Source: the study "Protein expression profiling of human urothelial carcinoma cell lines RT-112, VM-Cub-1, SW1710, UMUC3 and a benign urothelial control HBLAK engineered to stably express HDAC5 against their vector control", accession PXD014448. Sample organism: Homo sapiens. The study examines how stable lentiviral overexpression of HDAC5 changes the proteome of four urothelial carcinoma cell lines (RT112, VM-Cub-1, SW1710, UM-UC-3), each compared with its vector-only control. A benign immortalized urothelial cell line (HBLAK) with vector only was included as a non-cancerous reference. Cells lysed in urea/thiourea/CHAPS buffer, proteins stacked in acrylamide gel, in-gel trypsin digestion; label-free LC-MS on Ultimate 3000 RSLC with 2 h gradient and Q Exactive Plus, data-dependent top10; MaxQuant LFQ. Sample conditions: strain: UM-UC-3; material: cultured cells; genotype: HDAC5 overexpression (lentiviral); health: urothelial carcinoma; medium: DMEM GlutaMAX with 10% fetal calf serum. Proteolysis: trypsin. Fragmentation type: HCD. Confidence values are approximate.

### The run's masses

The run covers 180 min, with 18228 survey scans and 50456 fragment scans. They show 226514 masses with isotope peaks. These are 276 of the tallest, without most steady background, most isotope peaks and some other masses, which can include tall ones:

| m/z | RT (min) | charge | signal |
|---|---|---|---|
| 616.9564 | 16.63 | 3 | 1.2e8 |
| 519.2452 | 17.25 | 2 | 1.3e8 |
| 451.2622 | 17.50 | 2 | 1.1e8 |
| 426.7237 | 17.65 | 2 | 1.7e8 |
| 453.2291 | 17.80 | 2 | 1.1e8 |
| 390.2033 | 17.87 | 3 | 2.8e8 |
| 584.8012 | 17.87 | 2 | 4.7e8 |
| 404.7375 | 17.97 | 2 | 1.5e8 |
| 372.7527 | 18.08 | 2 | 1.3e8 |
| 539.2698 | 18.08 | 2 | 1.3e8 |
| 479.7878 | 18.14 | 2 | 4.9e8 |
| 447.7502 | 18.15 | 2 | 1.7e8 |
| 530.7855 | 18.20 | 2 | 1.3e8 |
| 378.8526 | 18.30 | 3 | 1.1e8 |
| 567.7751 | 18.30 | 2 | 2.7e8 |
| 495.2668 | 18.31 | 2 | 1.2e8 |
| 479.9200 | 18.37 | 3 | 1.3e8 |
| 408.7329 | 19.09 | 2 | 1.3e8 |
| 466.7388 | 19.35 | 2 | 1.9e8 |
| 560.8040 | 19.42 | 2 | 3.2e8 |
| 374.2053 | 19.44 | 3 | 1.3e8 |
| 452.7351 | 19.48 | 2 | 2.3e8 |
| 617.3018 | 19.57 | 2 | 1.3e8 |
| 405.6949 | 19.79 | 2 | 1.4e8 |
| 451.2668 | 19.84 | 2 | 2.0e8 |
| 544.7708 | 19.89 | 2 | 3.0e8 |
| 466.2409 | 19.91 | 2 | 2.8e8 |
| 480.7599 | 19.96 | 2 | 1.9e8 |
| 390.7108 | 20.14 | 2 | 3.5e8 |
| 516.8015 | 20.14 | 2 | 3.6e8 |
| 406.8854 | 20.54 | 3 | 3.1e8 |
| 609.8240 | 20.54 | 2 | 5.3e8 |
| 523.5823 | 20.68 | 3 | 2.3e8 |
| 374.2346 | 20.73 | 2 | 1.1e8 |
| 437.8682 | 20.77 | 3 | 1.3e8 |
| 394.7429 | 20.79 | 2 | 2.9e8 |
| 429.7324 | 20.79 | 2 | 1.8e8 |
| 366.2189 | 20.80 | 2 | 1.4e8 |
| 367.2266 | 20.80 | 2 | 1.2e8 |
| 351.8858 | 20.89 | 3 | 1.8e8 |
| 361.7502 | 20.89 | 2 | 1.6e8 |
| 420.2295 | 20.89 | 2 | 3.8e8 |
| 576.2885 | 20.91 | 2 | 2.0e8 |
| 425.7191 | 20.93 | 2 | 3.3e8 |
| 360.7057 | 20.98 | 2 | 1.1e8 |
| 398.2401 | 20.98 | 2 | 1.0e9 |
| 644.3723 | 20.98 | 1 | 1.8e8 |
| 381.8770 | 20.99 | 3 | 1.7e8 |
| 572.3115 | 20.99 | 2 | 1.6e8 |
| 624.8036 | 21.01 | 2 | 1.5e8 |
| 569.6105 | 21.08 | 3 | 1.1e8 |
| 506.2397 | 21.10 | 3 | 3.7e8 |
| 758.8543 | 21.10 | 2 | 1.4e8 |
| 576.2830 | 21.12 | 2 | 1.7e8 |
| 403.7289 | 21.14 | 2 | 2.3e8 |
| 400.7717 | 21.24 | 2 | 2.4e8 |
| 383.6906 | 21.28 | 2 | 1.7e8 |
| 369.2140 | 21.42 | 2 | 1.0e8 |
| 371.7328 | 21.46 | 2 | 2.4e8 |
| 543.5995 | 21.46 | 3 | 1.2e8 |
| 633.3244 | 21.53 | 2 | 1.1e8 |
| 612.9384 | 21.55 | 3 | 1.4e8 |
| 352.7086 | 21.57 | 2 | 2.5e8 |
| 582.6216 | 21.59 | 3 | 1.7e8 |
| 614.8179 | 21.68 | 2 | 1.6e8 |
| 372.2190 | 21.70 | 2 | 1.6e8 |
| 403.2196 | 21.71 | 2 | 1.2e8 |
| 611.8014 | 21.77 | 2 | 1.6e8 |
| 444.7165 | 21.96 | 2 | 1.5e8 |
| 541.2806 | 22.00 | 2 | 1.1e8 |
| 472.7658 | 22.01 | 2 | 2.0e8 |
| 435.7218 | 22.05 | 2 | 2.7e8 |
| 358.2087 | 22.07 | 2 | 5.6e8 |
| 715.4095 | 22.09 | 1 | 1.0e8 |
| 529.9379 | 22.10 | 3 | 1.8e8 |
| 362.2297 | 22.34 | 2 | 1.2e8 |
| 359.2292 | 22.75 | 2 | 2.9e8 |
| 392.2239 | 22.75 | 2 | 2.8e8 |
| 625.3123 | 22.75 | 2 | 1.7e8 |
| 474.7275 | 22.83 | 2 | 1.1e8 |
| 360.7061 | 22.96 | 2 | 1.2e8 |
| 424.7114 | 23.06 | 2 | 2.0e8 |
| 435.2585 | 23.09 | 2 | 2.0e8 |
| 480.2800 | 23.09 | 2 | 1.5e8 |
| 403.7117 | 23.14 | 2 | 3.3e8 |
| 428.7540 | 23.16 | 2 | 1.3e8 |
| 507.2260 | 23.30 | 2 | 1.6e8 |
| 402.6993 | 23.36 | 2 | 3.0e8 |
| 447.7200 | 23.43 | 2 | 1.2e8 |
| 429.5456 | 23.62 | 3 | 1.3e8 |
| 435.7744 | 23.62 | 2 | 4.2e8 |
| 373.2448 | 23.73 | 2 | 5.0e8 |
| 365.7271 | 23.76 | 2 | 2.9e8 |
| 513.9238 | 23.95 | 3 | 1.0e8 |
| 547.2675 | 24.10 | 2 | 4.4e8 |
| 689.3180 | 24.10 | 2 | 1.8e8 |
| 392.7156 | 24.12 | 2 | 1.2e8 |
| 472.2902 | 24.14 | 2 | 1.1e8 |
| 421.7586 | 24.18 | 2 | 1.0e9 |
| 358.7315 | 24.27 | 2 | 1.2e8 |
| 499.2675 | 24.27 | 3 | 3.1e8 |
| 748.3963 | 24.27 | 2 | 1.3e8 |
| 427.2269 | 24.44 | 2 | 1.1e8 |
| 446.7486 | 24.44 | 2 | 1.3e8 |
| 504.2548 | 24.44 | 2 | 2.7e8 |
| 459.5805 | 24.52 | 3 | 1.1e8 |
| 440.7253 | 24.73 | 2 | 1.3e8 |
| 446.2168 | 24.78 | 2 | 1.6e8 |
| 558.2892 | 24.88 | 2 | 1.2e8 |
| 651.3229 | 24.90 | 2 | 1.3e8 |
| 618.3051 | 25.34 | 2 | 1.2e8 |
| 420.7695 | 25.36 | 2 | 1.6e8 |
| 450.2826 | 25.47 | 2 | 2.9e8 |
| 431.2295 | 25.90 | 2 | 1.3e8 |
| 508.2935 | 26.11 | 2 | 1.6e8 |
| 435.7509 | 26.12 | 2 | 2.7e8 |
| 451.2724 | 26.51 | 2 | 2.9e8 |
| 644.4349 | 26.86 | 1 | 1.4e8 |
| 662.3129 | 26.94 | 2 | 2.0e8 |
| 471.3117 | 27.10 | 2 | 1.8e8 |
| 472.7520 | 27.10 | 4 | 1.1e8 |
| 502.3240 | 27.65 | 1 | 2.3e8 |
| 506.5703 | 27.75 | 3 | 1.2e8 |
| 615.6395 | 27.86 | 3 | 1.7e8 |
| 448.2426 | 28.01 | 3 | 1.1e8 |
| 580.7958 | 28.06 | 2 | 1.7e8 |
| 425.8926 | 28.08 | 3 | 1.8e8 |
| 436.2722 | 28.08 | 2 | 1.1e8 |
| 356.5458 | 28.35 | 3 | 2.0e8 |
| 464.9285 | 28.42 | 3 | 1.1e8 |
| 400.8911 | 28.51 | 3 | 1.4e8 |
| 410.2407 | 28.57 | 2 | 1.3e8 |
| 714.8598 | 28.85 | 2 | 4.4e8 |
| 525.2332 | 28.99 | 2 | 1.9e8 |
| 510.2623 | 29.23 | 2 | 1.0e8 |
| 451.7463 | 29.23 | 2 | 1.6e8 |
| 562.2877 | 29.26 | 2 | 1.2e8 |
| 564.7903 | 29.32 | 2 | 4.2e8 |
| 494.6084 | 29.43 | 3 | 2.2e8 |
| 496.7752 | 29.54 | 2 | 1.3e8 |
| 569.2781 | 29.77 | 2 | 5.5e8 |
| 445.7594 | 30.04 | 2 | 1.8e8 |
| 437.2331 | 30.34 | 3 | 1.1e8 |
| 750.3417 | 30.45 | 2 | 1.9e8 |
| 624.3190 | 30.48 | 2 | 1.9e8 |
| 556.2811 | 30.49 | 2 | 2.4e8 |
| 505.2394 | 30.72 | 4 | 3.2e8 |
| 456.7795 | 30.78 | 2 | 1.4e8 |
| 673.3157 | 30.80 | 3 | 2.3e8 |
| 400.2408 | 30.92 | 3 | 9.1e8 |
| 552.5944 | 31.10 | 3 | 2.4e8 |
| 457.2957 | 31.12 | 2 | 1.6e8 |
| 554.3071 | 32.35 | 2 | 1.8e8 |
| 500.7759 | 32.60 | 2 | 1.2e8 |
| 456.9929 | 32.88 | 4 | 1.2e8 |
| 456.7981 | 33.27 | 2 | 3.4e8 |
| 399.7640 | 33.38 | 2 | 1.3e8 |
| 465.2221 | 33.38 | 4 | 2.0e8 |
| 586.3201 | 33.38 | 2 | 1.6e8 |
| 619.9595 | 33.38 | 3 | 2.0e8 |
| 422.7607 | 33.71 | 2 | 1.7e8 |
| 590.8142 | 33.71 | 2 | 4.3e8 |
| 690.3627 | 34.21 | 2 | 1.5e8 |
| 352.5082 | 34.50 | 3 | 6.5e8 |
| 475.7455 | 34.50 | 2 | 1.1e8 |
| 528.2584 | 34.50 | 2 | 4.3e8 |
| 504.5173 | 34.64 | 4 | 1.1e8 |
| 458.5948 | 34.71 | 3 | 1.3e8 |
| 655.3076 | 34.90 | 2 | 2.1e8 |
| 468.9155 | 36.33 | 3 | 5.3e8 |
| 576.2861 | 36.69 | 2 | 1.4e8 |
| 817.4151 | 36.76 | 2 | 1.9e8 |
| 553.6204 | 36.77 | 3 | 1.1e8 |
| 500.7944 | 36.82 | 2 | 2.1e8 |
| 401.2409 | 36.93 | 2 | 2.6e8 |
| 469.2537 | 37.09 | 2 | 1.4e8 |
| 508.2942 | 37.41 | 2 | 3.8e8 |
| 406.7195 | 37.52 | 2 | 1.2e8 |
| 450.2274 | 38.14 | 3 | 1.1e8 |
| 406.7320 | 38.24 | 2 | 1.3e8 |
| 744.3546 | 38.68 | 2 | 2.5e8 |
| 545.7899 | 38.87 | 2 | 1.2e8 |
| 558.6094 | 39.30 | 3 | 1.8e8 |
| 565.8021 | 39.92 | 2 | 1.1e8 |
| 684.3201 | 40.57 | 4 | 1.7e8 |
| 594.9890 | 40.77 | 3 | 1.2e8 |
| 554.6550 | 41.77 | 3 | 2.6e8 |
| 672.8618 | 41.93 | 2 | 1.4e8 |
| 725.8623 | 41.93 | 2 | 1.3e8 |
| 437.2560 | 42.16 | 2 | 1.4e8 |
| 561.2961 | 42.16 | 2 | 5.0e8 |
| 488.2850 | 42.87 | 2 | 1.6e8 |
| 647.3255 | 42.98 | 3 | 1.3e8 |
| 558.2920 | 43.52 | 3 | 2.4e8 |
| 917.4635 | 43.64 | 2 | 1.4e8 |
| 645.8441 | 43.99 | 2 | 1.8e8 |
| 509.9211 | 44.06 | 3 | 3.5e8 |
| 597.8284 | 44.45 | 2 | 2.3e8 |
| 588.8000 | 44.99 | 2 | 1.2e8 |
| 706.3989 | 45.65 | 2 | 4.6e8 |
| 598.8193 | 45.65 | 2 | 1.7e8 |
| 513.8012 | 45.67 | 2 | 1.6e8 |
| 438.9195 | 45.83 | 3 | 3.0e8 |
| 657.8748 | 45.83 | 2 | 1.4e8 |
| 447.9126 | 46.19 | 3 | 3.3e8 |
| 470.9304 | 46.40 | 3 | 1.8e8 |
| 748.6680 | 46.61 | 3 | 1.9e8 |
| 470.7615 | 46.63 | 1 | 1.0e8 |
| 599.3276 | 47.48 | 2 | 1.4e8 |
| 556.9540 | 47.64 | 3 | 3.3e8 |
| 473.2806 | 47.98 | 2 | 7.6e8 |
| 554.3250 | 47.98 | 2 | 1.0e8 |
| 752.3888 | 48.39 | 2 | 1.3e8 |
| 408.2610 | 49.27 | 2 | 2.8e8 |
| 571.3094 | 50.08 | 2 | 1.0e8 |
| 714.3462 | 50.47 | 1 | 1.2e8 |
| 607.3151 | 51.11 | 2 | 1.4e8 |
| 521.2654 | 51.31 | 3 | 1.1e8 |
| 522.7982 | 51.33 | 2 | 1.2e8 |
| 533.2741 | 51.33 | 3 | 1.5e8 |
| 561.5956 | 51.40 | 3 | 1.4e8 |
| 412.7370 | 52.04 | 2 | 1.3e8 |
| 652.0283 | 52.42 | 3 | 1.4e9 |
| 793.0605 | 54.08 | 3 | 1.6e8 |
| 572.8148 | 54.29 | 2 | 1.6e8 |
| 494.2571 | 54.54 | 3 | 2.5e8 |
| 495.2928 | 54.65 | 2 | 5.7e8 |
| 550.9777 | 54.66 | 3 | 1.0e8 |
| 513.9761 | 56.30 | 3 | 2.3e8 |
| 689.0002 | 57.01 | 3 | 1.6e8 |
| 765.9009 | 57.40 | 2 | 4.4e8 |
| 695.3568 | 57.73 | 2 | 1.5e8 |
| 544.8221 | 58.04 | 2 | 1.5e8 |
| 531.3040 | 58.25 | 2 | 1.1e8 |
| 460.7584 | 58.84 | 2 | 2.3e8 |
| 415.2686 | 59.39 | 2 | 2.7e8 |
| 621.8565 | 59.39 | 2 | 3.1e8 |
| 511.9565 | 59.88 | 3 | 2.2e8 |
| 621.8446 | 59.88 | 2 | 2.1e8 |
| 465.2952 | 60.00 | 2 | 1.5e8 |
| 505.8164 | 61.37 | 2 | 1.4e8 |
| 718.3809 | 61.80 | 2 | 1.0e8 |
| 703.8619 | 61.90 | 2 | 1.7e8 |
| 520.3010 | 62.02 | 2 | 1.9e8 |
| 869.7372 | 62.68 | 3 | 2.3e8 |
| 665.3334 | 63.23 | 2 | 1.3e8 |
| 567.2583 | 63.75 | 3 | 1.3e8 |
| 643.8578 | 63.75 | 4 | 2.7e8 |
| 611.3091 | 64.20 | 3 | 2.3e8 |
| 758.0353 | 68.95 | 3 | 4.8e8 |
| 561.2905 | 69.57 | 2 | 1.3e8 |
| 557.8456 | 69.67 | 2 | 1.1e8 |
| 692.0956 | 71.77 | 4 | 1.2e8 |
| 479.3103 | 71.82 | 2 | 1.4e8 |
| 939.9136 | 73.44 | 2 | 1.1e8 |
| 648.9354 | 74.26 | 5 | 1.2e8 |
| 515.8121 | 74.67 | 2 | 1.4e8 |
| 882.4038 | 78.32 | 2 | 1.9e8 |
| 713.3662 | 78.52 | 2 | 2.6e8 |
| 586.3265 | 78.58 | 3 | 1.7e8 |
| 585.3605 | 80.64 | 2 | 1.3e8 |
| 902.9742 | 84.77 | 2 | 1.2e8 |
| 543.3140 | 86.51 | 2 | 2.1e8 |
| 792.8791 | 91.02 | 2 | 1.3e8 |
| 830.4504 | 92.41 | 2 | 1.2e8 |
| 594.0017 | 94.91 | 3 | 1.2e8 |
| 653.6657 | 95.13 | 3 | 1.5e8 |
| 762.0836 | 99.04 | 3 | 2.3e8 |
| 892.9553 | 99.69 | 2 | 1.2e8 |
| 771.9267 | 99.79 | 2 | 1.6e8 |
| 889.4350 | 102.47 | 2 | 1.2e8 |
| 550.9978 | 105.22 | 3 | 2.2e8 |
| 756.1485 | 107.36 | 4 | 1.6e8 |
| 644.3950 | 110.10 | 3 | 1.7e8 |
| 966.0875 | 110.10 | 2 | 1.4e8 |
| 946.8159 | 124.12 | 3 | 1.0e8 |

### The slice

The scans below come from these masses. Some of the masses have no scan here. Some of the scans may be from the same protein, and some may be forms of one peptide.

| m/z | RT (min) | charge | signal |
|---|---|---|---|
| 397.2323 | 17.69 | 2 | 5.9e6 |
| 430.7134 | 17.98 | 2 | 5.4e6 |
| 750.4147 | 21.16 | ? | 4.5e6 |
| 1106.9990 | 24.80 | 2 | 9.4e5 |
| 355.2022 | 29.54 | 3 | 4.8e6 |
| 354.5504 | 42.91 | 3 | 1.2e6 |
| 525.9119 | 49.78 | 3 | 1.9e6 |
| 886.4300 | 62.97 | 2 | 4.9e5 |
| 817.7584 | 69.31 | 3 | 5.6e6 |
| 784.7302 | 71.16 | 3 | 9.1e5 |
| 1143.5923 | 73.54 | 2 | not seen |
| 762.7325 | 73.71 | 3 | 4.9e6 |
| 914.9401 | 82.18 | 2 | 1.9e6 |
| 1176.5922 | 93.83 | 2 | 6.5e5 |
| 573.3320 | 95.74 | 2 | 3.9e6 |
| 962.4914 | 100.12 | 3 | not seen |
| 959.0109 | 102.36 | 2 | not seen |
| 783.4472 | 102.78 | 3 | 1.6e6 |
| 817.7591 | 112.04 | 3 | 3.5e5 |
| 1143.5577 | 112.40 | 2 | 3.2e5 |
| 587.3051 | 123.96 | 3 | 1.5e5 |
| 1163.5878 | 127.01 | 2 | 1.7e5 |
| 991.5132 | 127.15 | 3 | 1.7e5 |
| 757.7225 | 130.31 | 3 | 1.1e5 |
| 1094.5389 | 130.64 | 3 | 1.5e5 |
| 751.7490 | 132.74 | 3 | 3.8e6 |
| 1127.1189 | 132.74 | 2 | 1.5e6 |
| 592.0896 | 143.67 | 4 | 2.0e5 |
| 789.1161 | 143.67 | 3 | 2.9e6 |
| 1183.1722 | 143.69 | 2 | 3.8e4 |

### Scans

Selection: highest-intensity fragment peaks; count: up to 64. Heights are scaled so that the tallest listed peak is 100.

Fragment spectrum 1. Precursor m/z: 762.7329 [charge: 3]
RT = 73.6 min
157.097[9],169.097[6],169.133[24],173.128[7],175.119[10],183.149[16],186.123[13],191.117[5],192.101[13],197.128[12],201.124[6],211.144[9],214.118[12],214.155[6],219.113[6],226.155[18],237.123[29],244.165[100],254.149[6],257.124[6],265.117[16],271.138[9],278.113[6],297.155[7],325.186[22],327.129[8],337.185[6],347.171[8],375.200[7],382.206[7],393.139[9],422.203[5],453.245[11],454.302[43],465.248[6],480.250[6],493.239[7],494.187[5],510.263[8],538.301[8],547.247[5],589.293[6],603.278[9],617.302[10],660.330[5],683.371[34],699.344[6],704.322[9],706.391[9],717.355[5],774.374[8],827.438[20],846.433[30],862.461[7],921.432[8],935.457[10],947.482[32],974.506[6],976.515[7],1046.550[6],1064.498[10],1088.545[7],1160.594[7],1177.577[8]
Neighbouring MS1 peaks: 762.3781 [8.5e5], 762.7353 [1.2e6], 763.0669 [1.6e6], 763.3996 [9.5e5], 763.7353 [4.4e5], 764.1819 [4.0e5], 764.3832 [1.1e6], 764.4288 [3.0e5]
Assigned peaks:
y2 +PK 244.165
y4 +PI 454.302
y7 +GGD 683.371
y8 +Y 846.433
y9 +T 947.482
y10 +V 1046.550
y11 +N 1160.594
b2 +YT 265.117
b5 +PVQ 589.293
b6 +Q 717.355
b7 +G 774.374
y2-H2O 226.155
b6-H2O 699.344
a2 237.123
int. VG 157.097
int. PV-CO 169.133
int. VT-CO 173.128
int. PI-CO 183.149
int. VN-CO 186.123
int. PV 197.128
int. VT 201.124
int. PI 211.144
int. VN 214.118
int. GPV 254.149
int. QQ 257.124
int. GVN 271.138
int. YGG 278.113
int. PVQ 325.186
int. GGDP 327.129
int. QGPV 382.206
int. YGGD 393.139
int. PVQQ 453.245
int. PVQQG 510.263
Leading candidate: YTPVQQGPVGVNVTYGGDPIPK
Conf.: very strong, 99%
Could also be: -
Protein: Filamin-A (FLNA, P21333)

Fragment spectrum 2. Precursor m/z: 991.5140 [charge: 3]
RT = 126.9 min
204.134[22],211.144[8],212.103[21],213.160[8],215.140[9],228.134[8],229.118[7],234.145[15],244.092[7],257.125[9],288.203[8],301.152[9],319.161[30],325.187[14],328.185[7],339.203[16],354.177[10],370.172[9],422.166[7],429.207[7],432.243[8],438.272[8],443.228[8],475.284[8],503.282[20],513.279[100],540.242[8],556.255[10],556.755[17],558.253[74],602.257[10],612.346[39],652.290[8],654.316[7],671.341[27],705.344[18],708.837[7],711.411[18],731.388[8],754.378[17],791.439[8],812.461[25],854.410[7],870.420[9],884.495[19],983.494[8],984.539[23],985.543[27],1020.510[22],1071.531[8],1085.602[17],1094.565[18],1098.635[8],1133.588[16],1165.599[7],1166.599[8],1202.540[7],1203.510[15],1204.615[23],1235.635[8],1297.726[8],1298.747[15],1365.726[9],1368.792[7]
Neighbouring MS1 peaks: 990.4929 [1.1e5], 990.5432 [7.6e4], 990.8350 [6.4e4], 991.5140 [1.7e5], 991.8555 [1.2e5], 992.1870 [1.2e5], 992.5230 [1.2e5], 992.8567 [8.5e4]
Assigned peaks:
y2 +IR 288.203
y6 791.439
y8 +ND 1020.510
y9 +L 1133.588
y10 +A 1204.615
b8 854.410
b13++ 705.344
b6-H2O++ 319.161
b10-H2O++ 540.242
Leading candidate: FDAHLAQAENLQALFVALNDQVFEIR
Conf.: strong, 90%
Could also be: -
Protein: Serine/threonine-protein kinase mTOR (MTOR, P42345)

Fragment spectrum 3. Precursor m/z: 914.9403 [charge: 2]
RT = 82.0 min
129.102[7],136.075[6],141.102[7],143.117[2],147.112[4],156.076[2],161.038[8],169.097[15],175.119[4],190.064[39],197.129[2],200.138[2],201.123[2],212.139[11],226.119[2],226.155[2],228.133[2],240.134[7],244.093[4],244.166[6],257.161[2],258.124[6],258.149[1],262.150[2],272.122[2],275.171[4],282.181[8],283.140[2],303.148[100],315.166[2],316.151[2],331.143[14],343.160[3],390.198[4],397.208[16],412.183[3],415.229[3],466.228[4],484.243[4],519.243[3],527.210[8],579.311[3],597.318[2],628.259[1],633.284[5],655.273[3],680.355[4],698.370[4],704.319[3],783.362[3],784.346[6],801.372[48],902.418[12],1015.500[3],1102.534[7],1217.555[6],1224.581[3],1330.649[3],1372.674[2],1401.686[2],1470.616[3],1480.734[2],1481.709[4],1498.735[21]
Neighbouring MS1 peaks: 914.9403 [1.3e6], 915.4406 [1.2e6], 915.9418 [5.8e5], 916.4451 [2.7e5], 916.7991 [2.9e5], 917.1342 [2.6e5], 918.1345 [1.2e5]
Assigned peaks:
y1 +K 147.112
y2 +Q 275.171
y3 +D 390.198
y4 +E 519.243
y5 +N 633.284
y6 +A 704.319
y7 +P 801.372
y8 +T 902.418
y9 +L 1015.500
y10 +S 1102.534
y11 +D 1217.555
y12 +L 1330.649
y13 +A 1401.686
y14 +P 1498.735
b2 +[Carbamidomethyl]-C[Carbamidomethyl]I 331.143
y1-H2O 129.102
y2-H2O 257.161
y7-H2O 783.362
y7-NH3 784.346
y14-H2O 1480.734
y14-NH3 1481.709
a1 190.064
a2 303.148
int. PA-CO 141.102
int. PA 169.097
int. SL 201.123
int. NE 244.093
int. IPA 282.181
int. PAN 283.140
int. LDS 316.151
int. PALD 397.208
int. PANE 412.183
int. PANED 527.210
Leading candidate: [Carbamidomethyl]-C[Carbamidomethyl]IPALDSLTPANEDQK
Conf.: weak, 60%
Could also be: -
Protein: 60 kDa heat shock protein, mitochondrial (HSPD1, P10809), if the peptide is right

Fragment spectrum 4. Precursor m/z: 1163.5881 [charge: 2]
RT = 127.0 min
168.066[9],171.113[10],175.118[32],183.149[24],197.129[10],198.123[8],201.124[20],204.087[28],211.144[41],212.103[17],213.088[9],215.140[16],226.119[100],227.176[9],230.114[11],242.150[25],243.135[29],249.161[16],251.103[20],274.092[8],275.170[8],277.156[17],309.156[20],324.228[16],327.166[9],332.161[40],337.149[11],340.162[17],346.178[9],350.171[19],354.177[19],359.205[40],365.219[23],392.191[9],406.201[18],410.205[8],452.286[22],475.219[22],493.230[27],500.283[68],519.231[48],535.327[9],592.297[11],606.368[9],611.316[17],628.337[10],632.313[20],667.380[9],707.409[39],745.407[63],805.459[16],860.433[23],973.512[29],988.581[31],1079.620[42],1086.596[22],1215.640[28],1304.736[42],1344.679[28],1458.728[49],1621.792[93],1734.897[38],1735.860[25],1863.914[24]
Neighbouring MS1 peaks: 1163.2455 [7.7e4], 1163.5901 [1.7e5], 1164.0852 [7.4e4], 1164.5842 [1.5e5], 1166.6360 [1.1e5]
Assigned peaks:
y1 +R 175.118
y3 +PS 359.205
y4 +C[Carbamidomethyl] 519.231
y5 +L 632.313
y6 +L 745.407
y7 +D 860.433
y8 +L 973.512
y9 +I 1086.596
y10 +E 1215.640
y11 +E 1344.679
y12 +N 1458.728
y13 +Y 1621.792
y15 +EI 1863.914
b3 +VSY 350.171
b5 +LE 592.297
b3-H2O 332.161
int. SYLE 493.230
Leading candidate: VSYLEIYNEEILDLLC[Carbamidomethyl]PSR
Conf.: very strong, 99%
Could also be: -
Protein: Chromosome-associated kinesin KIF4A (KIF4A, O95239) (or a close relative)

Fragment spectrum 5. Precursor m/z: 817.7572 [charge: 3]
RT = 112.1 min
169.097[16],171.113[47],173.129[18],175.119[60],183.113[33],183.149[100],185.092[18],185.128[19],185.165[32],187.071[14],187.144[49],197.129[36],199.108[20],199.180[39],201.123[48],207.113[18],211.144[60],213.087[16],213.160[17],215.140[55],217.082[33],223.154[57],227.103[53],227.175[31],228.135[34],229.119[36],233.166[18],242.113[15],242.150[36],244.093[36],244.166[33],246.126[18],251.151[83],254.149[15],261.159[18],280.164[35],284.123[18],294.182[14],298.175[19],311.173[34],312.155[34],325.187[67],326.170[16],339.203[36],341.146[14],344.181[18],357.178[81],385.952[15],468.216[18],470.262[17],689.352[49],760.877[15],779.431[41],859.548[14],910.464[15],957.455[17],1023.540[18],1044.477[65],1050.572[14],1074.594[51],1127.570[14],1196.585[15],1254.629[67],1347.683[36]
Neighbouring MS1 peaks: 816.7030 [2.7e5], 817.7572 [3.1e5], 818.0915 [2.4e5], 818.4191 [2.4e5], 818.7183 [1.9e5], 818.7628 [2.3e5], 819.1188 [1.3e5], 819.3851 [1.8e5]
Assigned peaks:
y3++ +FVK 197.129
y7 957.455
y8 +S 1044.477
y10 +PL 1254.629
b2 +GI 171.113
b3 +A 242.150
y16-H2O++ 910.464
b4-H2O 311.173
Leading candidate: GIASLTAASTPLNPLSFQC[Carbamidomethyl]EFVK
Conf.: strong, 90%
Could also be: -
Protein: Integrator complex subunit 7 (INTS7, Q9NVH2)

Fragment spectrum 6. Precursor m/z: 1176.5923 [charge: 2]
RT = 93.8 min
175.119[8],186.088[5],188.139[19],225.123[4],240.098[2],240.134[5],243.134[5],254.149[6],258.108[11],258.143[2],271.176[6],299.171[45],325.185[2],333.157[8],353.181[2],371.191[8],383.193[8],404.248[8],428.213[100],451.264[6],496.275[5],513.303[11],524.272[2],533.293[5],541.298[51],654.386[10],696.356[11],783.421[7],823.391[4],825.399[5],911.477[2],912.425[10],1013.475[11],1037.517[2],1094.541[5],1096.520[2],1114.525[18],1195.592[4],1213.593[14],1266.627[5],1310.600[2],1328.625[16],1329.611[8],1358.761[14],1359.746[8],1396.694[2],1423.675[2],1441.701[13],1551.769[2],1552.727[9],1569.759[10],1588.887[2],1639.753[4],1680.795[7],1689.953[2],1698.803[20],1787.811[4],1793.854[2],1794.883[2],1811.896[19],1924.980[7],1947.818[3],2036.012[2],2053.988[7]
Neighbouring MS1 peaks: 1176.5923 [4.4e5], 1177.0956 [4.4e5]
Assigned peaks:
y3 +KEK 404.248
y4 +E 533.293
y5 +Y 696.356
y6 +E 825.399
y7 +S 912.425
y8 +T 1013.475
y9 +T 1114.525
y10 +V 1213.593
y11 +D 1328.625
y12 +L 1441.701
y13 +Q 1569.759
y14 +E 1698.803
y15 +I 1811.896
y16 +I 1924.980
b2 +[Carbamidomethyl]-IQ 299.171
b3 +E 428.213
b4 +I 541.298
b5 +I 654.386
b6 +E 783.421
b7 +Q 911.477
y2-H2O 258.143
y9-H2O 1096.520
y10-H2O 1195.592
y11-H2O 1310.600
y13-H2O 1551.769
y13-NH3 1552.727
y14-H2O 1680.795
y15-NH3 1794.883
y17-H2O 2036.012
b4-NH3 524.272
b18-H2O++ 1094.541
a2 271.176
a4 513.303
int. EI-H2O 225.123
int. QE-H2O 240.098
int. EI 243.134
int. QE 258.108
int. QEI-H2O 353.181
int. QEI 371.191
Leading candidate: [Carbamidomethyl]-IQEIIEQLDVTTSEYEKEK
Conf.: moderate, 70%
Could also be: -
Protein: 60 kDa heat shock protein, mitochondrial (HSPD1, P10809), if the peptide is right

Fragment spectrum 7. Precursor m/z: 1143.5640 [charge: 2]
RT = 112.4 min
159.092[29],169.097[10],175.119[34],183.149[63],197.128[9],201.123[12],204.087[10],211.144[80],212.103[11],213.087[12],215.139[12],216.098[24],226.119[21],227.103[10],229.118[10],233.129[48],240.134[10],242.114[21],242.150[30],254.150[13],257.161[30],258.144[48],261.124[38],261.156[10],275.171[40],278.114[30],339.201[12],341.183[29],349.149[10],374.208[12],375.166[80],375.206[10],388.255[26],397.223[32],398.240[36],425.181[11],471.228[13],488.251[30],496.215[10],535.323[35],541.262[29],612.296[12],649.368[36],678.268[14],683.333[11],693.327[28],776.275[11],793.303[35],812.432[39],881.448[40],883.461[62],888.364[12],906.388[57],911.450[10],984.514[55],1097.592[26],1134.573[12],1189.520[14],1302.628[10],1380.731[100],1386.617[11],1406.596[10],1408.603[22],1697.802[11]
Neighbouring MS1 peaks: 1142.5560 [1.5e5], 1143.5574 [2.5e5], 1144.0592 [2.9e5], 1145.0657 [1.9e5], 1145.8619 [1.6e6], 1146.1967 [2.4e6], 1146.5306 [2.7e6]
Assigned peaks:
y2 +QK 275.171
y3 +L 388.255
y4 +F 535.323
y5 +N 649.368
y6 +Y 812.432
y7 +A 883.461
y8 +T 984.514
y9 +L 1097.592
y11 +PW 1380.731
y14 +SDD 1697.802
b2 +LP 211.144
b3 +Y 374.208
b4 +N 488.251
b8 906.388
b10 +PW 1189.520
y2-H2O 257.161
y2-NH3 258.144
b4-NH3 471.228
b8-H2O 888.364
b12-NH3 1386.617
a2 183.149
int. LT-H2O 197.128
int. DP 213.087
int. LT 215.139
int. NT 216.098
int. PY-CO 233.129
int. LQ 242.150
int. PY 261.124
int. YN 278.114
int. AYN 349.149
int. PYN 375.166
int. PWL 397.223
int. YNF 425.181
int. PYNTSD 678.268
imm W 159.092
Leading candidate: LPYNTSDDPWLTAYNFLQK
Conf.: very strong, 99%
Could also be: -
Protein: Phospholipase A-2-activating protein (PLAA, Q9Y263)

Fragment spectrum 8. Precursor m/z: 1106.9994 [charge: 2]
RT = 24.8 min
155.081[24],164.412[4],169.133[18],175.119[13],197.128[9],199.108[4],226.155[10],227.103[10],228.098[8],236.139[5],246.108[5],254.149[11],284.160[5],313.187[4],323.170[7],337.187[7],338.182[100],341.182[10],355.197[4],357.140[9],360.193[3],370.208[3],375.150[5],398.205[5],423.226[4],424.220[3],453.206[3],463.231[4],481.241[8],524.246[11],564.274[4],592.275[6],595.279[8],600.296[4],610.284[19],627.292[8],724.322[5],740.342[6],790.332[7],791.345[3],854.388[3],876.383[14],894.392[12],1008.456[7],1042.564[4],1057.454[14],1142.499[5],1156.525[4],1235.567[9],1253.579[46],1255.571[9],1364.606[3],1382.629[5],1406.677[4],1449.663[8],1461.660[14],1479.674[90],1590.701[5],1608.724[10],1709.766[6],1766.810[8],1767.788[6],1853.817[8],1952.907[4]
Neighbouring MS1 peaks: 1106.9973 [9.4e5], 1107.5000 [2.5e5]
Assigned peaks: -
Leading candidate: unknown

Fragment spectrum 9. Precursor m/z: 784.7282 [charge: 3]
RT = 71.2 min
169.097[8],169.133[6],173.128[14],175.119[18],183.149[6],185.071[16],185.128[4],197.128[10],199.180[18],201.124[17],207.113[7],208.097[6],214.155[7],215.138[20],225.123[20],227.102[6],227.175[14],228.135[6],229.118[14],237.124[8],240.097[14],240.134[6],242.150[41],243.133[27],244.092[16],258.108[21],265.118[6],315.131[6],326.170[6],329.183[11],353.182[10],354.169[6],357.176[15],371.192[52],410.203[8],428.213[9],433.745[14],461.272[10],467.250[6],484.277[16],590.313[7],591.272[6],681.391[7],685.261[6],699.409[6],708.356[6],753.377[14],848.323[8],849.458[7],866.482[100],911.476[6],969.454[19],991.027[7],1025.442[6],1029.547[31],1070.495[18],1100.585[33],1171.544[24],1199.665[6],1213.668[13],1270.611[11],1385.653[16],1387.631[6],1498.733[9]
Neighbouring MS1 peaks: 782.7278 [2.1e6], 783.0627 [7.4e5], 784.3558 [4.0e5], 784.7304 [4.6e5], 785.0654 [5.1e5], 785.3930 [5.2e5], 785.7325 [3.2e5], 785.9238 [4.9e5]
Assigned peaks:
y3 +K[Carbamidomethyl]EK 461.272
y4 +E 590.313
y5 +Y 753.377
y7 +SE 969.454
y8 +T 1070.495
y9 +T 1171.544
y10 +V 1270.611
y11 +D 1385.653
y12 +L 1498.733
b2 +IQ 242.150
b3 +E 371.192
b4 +I 484.277
b2-NH3 225.123
b3-H2O 353.182
b3-NH3 354.169
b4-NH3 467.250
a2 214.155
int. QLD 357.176
Leading candidate: IQEIIEQLDVTTSEYEK[Carbamidomethyl]EK
Conf.: weak, 55%
Could also be: IQEIIEQLDVTTSEYEKE[Carbamidomethyl]K (very weak, 15%)
Protein: 60 kDa heat shock protein, mitochondrial (HSPD1, P10809), if the peptide is right

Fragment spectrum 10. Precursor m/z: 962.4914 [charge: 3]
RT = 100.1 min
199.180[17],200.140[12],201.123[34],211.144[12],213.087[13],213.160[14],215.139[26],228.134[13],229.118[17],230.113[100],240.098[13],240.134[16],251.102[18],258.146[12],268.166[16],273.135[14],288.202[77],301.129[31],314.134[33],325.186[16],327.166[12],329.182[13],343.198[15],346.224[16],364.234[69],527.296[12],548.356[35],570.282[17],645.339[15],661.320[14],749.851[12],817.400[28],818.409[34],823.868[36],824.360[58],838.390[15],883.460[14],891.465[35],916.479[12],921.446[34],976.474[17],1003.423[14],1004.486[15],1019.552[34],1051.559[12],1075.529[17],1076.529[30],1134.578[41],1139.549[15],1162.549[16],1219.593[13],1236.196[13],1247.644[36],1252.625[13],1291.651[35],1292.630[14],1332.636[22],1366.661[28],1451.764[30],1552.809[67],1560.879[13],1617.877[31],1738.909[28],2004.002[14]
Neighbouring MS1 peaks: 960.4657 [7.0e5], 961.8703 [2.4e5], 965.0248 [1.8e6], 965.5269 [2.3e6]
Assigned peaks:
y4 548.356
y7 +NND 891.465
y8 +K 1019.552
y9 +D 1134.578
y12 +GFL 1451.764
y13 +T 1552.809
y15 +SV 1738.909
y18++ +VTY 1051.559
b3 +LLH 364.234
b4 +Y 527.296
b8 883.460
y22-H2O++ 1252.625
b3-H2O 346.224
a2 199.180
int. VTG-H2O 240.134
int. VTG 258.146
Leading candidate: LLHYAGEVTYSVTGFLDKNNDLLFR
Conf.: strong, 90%
Could also be: -
Protein: Unconventional myosin-Ic (MYO1C, O00159)

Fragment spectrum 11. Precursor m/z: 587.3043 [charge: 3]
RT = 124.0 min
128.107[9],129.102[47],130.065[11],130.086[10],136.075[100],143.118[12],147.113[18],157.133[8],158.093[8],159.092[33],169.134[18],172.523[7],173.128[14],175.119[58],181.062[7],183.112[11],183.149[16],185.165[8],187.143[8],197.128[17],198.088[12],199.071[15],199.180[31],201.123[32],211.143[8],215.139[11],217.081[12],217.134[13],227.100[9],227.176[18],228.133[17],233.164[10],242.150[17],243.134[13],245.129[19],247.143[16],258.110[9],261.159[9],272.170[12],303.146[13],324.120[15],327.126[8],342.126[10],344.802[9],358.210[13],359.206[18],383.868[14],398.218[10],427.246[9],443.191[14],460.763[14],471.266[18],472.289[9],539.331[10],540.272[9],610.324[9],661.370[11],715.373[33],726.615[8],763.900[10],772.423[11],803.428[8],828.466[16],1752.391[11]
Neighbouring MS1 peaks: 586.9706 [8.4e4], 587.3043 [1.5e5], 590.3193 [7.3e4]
Assigned peaks:
y1 +R 175.119
y2 +P 272.170
y3 +S 359.206
y4 +L 472.289
y6 +EN 715.373
y7 +L 828.466
y8++ +I 471.266
b3 +EDP 342.126
y1-NH3 158.093
y4-NH3++ 228.133
b3-H2O 324.120
a2 217.081
int. PFI 358.210
Leading candidate: EDPFISEILENLSPR as its M+1 isotope
Conf.: very strong, 99%
Could also be: -
Protein: Protocadherin Fat 4 (FAT4, Q6V0I7)

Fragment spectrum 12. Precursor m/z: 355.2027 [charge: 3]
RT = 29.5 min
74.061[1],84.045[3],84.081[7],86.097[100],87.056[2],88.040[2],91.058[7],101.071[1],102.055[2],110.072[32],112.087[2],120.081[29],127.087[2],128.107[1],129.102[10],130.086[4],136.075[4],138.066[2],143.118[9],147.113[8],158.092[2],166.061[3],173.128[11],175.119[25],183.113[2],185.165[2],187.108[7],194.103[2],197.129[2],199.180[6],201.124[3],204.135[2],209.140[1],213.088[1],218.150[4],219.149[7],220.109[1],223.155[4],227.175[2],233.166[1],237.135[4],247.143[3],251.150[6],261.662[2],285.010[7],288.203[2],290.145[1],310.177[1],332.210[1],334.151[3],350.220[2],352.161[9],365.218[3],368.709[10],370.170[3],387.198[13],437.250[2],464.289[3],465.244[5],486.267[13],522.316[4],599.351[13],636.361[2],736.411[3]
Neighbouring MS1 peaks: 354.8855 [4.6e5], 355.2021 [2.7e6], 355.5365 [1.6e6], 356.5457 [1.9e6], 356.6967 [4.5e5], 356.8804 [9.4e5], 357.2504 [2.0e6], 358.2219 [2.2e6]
Assigned peaks:
y1 +R 175.119
y2 +D 290.145
y3 +P 387.198
y3++ 194.103
y4 +V 486.267
y5 +L 599.351
y6 +H 736.411
y6++ 368.709
b4 465.244
y1-NH3 158.092
y3-NH3 370.170
b3-H2O 310.177
a2 201.124
a4 437.250
int. VP 197.129
int. VH-CO 209.140
int. PD 213.088
int. HL-CO 223.155
int. VH 237.135
int. HL 251.150
int. VHL 350.220
int. DVH 352.161
imm L/I 86.097
imm D 88.040
imm H 110.072
imm R-NH3 112.087
Leading candidate: IDVHLVPDR
Conf.: very strong, 99%
Could also be: -
Protein: Complement factor H (CFH, P08603)

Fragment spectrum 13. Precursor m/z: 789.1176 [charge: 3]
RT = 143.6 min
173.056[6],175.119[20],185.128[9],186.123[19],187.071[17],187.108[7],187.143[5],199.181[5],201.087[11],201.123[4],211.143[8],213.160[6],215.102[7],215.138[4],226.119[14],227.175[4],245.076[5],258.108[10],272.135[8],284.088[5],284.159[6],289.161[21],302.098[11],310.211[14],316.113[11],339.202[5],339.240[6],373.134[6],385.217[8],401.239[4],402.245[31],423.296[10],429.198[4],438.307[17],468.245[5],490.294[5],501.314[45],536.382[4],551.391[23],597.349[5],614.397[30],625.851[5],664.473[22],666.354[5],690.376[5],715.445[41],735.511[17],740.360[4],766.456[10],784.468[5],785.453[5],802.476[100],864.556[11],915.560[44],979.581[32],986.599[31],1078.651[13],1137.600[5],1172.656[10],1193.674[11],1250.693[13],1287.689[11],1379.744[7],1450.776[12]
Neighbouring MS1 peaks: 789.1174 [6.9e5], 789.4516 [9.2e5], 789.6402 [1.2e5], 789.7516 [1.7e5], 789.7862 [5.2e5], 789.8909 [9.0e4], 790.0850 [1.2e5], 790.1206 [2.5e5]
Assigned peaks:
y1 +R 175.119
y2 +N 289.161
y3 +L 402.245
y4 +V 501.314
y5 +L 614.397
y6 +T 715.445
y7 +S 802.476
y8 +L 915.560
y9 +A 986.599
y11 +GE 1172.656
y12 +D 1287.689
b3 +KPL 339.240
b4 +V 438.307
b5 +I 551.391
b6 +I 664.473
b7 +A 735.511
b8 +E 864.556
b9 +D 979.581
b9++ 490.294
b10 +V 1078.651
b11 +D 1193.674
b12 +G 1250.693
b12++ 625.851
b13 +E 1379.744
b13++ 690.376
b14 +A 1450.776
y2-NH3 272.135
y3-NH3 385.217
y7-H2O 784.468
y7-NH3 785.453
b4-NH3++ 211.143
int. DG 173.056
int. IA 185.128
int. GE 187.071
int. DV-CO 187.108
int. TL-CO 187.143
int. II-CO 199.181
int. AE 201.087
int. LS 201.123
int. LV 213.160
int. DV 215.102
int. TL 215.138
int. II 227.175
int. ED 245.076
int. GEA 258.108
int. DGE-H2O 284.088
int. DGE 302.098
int. PLV 310.211
int. AED 316.113
int. DGEA 373.134
int. STLV 401.239
int. PLVI 423.296
int. IAED 429.198
int. PLVII 536.382
Leading candidate: KPLVIIAEDVDGEALSTLVLNR
Conf.: very strong, 99%
Could also be: -
Protein: 60 kDa heat shock protein, mitochondrial (HSPD1, P10809)

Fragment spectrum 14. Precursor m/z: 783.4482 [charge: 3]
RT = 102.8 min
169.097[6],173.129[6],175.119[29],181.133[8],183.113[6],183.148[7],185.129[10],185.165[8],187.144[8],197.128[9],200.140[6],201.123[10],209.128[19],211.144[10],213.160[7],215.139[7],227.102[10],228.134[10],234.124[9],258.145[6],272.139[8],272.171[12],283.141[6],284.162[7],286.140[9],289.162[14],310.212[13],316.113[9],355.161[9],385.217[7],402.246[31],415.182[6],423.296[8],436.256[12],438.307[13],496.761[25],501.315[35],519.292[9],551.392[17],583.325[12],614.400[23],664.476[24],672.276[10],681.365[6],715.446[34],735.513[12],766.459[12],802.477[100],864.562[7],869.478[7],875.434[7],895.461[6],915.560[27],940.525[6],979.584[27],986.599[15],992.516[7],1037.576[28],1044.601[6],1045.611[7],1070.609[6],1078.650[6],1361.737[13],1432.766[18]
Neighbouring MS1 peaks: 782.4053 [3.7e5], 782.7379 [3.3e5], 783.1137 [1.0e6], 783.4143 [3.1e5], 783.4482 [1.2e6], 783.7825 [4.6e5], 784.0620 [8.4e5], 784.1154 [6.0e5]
Assigned peaks: -
Leading candidate: not identified

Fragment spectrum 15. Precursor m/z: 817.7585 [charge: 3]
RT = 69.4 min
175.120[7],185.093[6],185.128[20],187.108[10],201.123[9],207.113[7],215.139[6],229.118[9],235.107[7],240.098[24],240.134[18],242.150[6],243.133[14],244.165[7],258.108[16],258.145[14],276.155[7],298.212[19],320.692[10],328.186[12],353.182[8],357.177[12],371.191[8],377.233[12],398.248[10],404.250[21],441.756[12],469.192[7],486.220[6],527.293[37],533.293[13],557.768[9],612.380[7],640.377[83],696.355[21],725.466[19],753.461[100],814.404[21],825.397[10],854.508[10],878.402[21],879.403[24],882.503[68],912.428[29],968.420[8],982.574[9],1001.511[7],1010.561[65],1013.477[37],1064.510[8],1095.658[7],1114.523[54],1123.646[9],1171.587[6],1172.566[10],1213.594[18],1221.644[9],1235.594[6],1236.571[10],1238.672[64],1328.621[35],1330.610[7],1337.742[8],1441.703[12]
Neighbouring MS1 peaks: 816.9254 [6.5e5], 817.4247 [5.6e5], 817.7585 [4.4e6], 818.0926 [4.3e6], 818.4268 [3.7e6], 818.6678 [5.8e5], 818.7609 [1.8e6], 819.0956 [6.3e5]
Assigned peaks:
y2 +EK 276.155
y3 +K 404.250
y4 +E 533.293
y5 +Y 696.355
y6 +E 825.397
y7 +S 912.428
y8 +T 1013.477
y9 +T 1114.523
y9++ 557.768
y10 +V 1213.594
y11 +D 1328.621
y12 +L 1441.703
b3 +RIQ 398.248
b4 +E 527.293
b5 +I 640.377
b5++ 320.692
b6 +I 753.461
b6++ 377.233
b7 +E 882.503
b7++ 441.756
b8 +Q 1010.561
b9 +L 1123.646
b10 +D 1238.672
b11 +V 1337.742
y2-H2O 258.145
b10-NH3 1221.644
a5 612.380
a6 725.466
a7 854.508
int. VT 201.123
int. EI-CO 215.139
int. LD 229.118
int. QE-H2O 240.098
int. IQ 242.150
int. EI 243.133
int. QE 258.108
int. LDV 328.186
int. IQE-H2O 353.182
int. QLD 357.177
int. IQE 371.191
int. EQLD 486.220
Leading candidate: RIQEIIEQLDVTTSEYEKEK
Conf.: very strong, 99%
Could also be: -
Protein: 60 kDa heat shock protein, mitochondrial (HSPD1, P10809)

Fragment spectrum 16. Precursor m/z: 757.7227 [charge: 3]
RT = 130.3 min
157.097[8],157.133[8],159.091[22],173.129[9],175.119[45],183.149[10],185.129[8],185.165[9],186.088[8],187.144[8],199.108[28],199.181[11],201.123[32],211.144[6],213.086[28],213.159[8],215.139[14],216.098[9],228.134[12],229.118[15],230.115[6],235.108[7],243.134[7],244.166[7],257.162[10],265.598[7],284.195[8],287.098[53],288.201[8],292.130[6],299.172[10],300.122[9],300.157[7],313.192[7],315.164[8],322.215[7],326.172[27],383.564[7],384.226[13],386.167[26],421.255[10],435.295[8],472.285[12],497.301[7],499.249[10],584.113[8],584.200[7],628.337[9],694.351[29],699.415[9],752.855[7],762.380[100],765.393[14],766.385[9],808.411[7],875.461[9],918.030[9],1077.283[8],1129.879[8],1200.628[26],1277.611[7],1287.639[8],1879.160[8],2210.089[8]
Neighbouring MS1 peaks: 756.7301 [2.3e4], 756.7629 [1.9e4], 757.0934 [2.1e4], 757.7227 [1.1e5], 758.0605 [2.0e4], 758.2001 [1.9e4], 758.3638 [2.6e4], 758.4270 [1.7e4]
Assigned peaks:
y1 +R 175.119
y3 +FV 421.255
y6 +PED 762.380
y7 +L 875.461
y10 +PDL 1200.628
b2 +[Carbamidomethyl]-ND 287.098
b3 +V 386.167
b4 +L 499.249
y2-NH3 257.162
int. LGI 284.195
int. PDL 326.172
Leading candidate: [Carbamidomethyl]-NDVLDSLGISPDLLPEDFVR
Conf.: weak, 40%
Could also be: -
Protein: SUMO-activating enzyme subunit 1 (SAE1, Q9UBE0), if the peptide is right

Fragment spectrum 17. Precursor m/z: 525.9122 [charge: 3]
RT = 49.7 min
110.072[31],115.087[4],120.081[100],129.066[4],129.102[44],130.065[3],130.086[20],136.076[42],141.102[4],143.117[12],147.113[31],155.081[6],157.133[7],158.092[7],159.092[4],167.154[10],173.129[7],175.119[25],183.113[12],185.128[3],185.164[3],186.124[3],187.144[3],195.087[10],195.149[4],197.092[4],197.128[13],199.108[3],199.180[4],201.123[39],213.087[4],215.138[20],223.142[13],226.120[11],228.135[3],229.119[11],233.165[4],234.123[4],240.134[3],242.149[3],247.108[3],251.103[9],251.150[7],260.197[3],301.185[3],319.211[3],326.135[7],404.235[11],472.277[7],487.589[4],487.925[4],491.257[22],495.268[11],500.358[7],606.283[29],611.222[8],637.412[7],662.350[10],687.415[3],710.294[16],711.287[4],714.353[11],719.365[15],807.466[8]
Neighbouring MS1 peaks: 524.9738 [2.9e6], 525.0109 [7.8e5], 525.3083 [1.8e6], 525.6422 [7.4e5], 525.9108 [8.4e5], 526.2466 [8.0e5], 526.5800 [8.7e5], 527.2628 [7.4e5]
Assigned peaks:
y1 +R 175.119
y4 +STQ 491.257
y5 +D 606.283
y6 +L 719.365
b2 +GH 195.087
b5 +WDD 611.222
b6 +V 710.294
y1-NH3 158.092
imm H 110.072
imm F 120.081
imm W 159.092
Leading candidate: GHWDDVFLDSTQR
Conf.: very strong, 99%
Could also be: -
Protein: RNA polymerase II-associated protein 3 (RPAP3, Q9H6T3)

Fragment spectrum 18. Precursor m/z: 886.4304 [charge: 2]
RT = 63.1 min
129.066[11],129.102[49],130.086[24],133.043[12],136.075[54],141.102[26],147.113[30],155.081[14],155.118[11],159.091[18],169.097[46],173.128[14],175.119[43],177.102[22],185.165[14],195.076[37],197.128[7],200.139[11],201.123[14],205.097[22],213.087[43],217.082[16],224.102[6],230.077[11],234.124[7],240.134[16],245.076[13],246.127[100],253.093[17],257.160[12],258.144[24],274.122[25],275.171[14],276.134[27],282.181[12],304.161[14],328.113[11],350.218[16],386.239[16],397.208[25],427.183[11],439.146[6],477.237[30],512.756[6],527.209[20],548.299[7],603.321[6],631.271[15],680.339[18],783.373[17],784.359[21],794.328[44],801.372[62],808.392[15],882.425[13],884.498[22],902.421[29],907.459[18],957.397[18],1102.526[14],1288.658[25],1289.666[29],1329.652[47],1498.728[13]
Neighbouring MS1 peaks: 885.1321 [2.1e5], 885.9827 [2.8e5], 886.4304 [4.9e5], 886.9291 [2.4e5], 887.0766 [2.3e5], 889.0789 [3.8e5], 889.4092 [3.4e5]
Assigned peaks:
y1 +K 147.113
y2 +Q 275.171
y7 801.372
y8 +T 902.421
y10 +SL 1102.526
y14 1498.728
b2 +C[Carbamidomethyl]I 274.122
y1-H2O 129.102
y1-NH3 130.086
y2-H2O 257.160
y2-NH3 258.144
y7-H2O 783.373
y7-NH3 784.359
a1 133.043
a2 246.127
int. IPA 282.181
int. PALD 397.208
int. PANED 527.209
Leading candidate: C[Carbamidomethyl]IPALDSLTPANEDQK
Conf.: strong, 90%
Could also be: -
Protein: 60 kDa heat shock protein, mitochondrial (HSPD1, P10809)

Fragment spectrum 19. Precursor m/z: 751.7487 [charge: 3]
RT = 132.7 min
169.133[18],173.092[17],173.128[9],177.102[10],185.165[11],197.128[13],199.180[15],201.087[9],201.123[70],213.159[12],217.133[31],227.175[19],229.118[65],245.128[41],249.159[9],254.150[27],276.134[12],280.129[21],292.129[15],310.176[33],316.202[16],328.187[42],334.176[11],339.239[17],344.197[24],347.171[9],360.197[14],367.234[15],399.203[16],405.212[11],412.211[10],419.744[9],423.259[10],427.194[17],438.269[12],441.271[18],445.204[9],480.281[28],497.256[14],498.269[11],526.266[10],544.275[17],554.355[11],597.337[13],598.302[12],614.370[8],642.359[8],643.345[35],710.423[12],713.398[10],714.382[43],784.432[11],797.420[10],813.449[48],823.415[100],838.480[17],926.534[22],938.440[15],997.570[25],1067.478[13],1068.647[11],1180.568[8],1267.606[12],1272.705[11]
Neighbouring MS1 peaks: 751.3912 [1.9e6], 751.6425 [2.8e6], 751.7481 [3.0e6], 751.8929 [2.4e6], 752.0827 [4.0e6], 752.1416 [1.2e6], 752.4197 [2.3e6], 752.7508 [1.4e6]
Assigned peaks:
y2 +YK 310.176
y3 +L 423.259
y4 +G 480.281
y5 +Y 643.345
y6 +A 714.382
y7 +V 813.449
y8 +I 926.534
y9 +A 997.570
y12 +GFA 1272.705
b2 +EA 201.087
b4 +PF 445.204
b5 +V 544.275
b8 +PVG 797.420
b3-H2O 280.129
b4-H2O 427.194
b5-H2O 526.266
a2 173.092
int. PVG 254.150
int. AGF 276.134
int. AYG 292.129
int. VAY 334.176
int. PFV 344.197
int. AGFA 347.171
int. PVGI 367.234
int. AYGL 405.212
int. PVGIA 438.269
int. PFVPVG 597.337
Leading candidate: EAPFVPVGIAGFAAIVAYGLYK
Conf.: very strong, 99%
Could also be: -
Protein: HIG1 domain family member 1A, mitochondrial (HIGD1A, Q9Y241)

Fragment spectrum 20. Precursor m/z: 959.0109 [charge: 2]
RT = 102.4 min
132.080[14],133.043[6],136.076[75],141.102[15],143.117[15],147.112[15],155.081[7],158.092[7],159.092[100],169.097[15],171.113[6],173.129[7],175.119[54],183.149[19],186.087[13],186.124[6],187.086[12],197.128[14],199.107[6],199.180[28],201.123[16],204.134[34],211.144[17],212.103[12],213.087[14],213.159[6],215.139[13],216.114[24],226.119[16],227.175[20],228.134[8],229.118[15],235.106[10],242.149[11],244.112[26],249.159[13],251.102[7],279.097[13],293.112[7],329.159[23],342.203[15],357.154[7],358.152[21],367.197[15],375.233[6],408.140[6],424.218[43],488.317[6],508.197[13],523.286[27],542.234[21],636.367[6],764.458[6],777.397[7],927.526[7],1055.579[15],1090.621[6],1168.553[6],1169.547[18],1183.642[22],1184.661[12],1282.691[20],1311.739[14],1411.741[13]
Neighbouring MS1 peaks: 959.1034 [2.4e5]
Assigned peaks:
y1 +R 175.119
y3 +TV 375.233
y4 +L 488.317
y6 +YI 764.458
y7 +Y 927.526
y8 +Q 1055.579
y9 +Q 1183.642
y10 +V 1282.691
y11 +E 1411.741
b2 +LL 227.175
b3 +D 342.203
y1-NH3 158.092
a2 199.180
int. DYE 408.140
imm Y 136.076
Leading candidate: LLDYEVQQYYILTVR as its M+1 isotope
Conf.: very strong, 99%
Could also be: -
Protein: Protocadherin Fat 4 (FAT4, Q6V0I7)

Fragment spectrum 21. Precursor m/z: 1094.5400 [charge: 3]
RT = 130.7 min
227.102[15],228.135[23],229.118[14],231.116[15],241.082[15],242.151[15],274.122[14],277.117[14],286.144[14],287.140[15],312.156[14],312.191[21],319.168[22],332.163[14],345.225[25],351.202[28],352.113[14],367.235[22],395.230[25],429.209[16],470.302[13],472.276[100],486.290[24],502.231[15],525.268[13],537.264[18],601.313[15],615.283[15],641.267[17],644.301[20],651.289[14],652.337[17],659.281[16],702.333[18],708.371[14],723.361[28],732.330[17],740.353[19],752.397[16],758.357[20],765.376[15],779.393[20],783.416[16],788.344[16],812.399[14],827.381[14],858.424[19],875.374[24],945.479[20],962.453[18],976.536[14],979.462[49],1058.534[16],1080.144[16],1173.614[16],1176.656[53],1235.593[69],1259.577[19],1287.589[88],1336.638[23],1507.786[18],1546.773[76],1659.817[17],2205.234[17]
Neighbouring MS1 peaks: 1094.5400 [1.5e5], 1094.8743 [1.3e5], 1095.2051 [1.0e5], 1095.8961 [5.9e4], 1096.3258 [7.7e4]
Assigned peaks:
y3 +FGK 351.202
y5 +GE 537.264
y7 +LE 779.393
y9 +AE 979.462
y12 +GAQ 1235.593
y13 +T 1336.638
y15 +PL 1546.773
b6 659.281
b7 +V 758.357
b11 1259.577
y9-NH3 962.453
y15-NH3++ 765.376
b2-H2O 241.082
b6-H2O 641.267
b7-H2O 740.353
int. PLT 312.191
int. VC[Carbamidomethyl]LE 502.231
Leading candidate: EESLAEVVC[Carbamidomethyl]LEM[Oxidation]VDLPLTGAQAELEGEFGK as its M+2 isotope
Conf.: strong, 90%
Could also be: -
Protein: ER membrane protein complex subunit 1 (EMC1, Q8N766)

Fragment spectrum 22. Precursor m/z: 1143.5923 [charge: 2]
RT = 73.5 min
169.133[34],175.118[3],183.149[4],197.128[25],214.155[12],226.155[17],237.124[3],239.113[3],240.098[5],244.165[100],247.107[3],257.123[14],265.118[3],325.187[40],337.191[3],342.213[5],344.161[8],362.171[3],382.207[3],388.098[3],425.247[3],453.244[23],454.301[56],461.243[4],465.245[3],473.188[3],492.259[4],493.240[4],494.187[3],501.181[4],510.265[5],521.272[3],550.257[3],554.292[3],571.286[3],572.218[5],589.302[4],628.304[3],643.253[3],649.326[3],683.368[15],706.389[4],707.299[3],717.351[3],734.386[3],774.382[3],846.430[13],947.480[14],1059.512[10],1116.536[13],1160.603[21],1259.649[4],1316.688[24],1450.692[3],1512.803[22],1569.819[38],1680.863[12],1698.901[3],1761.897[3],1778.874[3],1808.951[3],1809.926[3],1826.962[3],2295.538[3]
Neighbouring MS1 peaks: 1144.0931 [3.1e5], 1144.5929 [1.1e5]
The same neutral mass as scan 1, in a different charge state and at about the same time. Recurring here: scan 1's b6, b7, y2, y4, y7, y8, y9 and y11.
Assigned peaks:
y2 +PK 244.165
y4 +PI 454.301
y7 +GGD 683.368
y8 +Y 846.430
y9 +T 947.480
y11 +NV 1160.603
y12 +V 1259.649
y13 +G 1316.688
y15 +PV 1512.803
y16 +G 1569.819
b2 +YT 265.118
b3 +P 362.171
b4 +V 461.243
b5 +Q 589.302
b6 +Q 717.351
b7 +G 774.382
y2-H2O 226.155
y17-NH3 1680.863
y18-NH3 1808.951
b2-H2O 247.107
b3-H2O 344.161
b5-H2O 571.286
a2 237.124
int. PV-CO 169.133
int. PV 197.128
int. QQ 257.123
int. PVQ 325.187
int. QGPV 382.207
int. PVQQ 453.244
int. PVQQG 510.265
Leading candidate: YTPVQQGPVGVNVTYGGDPIPK
Conf.: very strong, 99%
Could also be: -
Protein: Filamin-A (FLNA, P21333)

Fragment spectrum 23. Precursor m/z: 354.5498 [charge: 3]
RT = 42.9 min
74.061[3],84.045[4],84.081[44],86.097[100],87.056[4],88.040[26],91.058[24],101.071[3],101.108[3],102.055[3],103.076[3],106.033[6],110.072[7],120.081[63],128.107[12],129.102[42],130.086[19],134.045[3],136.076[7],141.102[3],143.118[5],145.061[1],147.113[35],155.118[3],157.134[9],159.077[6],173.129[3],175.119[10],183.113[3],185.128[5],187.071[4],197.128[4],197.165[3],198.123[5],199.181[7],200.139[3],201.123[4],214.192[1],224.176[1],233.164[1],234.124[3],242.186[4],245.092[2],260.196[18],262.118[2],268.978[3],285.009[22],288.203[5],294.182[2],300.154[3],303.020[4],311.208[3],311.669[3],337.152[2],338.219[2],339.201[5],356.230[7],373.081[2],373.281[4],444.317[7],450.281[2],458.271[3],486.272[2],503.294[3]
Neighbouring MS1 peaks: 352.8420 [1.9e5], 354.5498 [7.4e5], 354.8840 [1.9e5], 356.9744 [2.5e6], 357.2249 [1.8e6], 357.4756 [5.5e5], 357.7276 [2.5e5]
Assigned peaks:
y1 +K 147.113
y1++ 74.061
y2 +L 260.196
y3 +L 373.281
y4 +A 444.317
b2 +KI 242.186
b3 +N 356.230
b4 +F 503.294
b8++ 458.271
y1-H2O 129.102
y1-NH3 130.086
b2-H2O 224.176
b3-H2O 338.219
b3-NH3 339.201
b4-NH3 486.272
a1 101.108
a2 214.192
int. AL-CO 157.134
int. DA-CO 159.077
int. AL 185.128
int. DA 187.071
int. NF-CO 234.124
int. NF 262.118
int. DAL 300.154
imm K-NH3 84.081
imm L/I 86.097
imm N 87.056
imm D 88.040
imm F 120.081
Leading candidate: KINFDALLK
Conf.: very strong, 99%
Could also be: -
Protein: Bax inhibitor 1 (TMBIM6, P55061)

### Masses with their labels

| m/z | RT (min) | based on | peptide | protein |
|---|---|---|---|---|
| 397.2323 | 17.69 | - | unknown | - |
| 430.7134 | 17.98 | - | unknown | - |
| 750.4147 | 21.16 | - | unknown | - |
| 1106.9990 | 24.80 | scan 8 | unknown | - |
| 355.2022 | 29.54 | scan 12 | IDVHLVPDR | CFH |
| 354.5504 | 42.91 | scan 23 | KINFDALLK | TMBIM6 |
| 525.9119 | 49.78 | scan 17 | GHWDDVFLDSTQR | RPAP3 |
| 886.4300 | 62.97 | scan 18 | C[Carbamidomethyl]IPALDSLTPANEDQK | HSPD1 |
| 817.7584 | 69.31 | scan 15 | RIQEIIEQLDVTTSEYEKEK | HSPD1 |
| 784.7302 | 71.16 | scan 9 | IQEIIEQLDVTTSEYEK[Carbamidomethyl]EK (uncertain) | HSPD1, if the peptide is right |
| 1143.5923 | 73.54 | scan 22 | YTPVQQGPVGVNVTYGGDPIPK | FLNA |
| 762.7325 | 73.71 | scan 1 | YTPVQQGPVGVNVTYGGDPIPK | FLNA |
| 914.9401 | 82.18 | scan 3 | [Carbamidomethyl]-C[Carbamidomethyl]IPALDSLTPANEDQK (uncertain) | HSPD1, if the peptide is right |
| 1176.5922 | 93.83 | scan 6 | [Carbamidomethyl]-IQEIIEQLDVTTSEYEKEK (uncertain) | HSPD1, if the peptide is right |
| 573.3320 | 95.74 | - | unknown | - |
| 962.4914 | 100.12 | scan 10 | LLHYAGEVTYSVTGFLDKNNDLLFR | MYO1C |
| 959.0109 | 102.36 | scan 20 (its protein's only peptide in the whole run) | LLDYEVQQYYILTVR as its M+1 isotope | FAT4 (rests on one peptide) |
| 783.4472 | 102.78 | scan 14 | unknown | - |
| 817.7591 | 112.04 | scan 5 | GIASLTAASTPLNPLSFQC[Carbamidomethyl]EFVK | INTS7 |
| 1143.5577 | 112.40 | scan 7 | LPYNTSDDPWLTAYNFLQK | PLAA |
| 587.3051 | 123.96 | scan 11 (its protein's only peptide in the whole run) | EDPFISEILENLSPR as its M+1 isotope | FAT4 (rests on one peptide) |
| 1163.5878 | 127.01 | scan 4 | VSYLEIYNEEILDLLC[Carbamidomethyl]PSR | KIF4A (or a close relative) |
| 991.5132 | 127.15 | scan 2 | FDAHLAQAENLQALFVALNDQVFEIR | MTOR |
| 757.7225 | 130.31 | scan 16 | [Carbamidomethyl]-NDVLDSLGISPDLLPEDFVR (only a guess) | SAE1, if the peptide is right |
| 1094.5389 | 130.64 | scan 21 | EESLAEVVC[Carbamidomethyl]LEM[Oxidation]VDLPLTGAQAELEGEFGK as its M+2 isotope | EMC1 |
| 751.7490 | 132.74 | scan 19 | EAPFVPVGIAGFAAIVAYGLYK | HIGD1A |
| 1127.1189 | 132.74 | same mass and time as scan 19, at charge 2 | EAPFVPVGIAGFAAIVAYGLYK | HIGD1A |
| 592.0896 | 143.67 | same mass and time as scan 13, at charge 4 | KPLVIIAEDVDGEALSTLVLNR | HSPD1 |
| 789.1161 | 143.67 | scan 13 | KPLVIIAEDVDGEALSTLVLNR | HSPD1 |
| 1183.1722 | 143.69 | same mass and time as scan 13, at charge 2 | KPLVIIAEDVDGEALSTLVLNR | HSPD1 |

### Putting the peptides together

- Scans 11 and 20: 2 peptides of Protocadherin Fat 4 (FAT4, Q6V0I7). These scans cover residues 1903-1917 and 2671-2685 of its 4981 residues.
- Scans 13, 15 and 18: 3 peptides of 60 kDa heat shock protein, mitochondrial (HSPD1, P10809). These scans cover residues 269-290, 370-389 and 447-462 of its 573 residues. Scans 3, 6 and 9 may belong here too.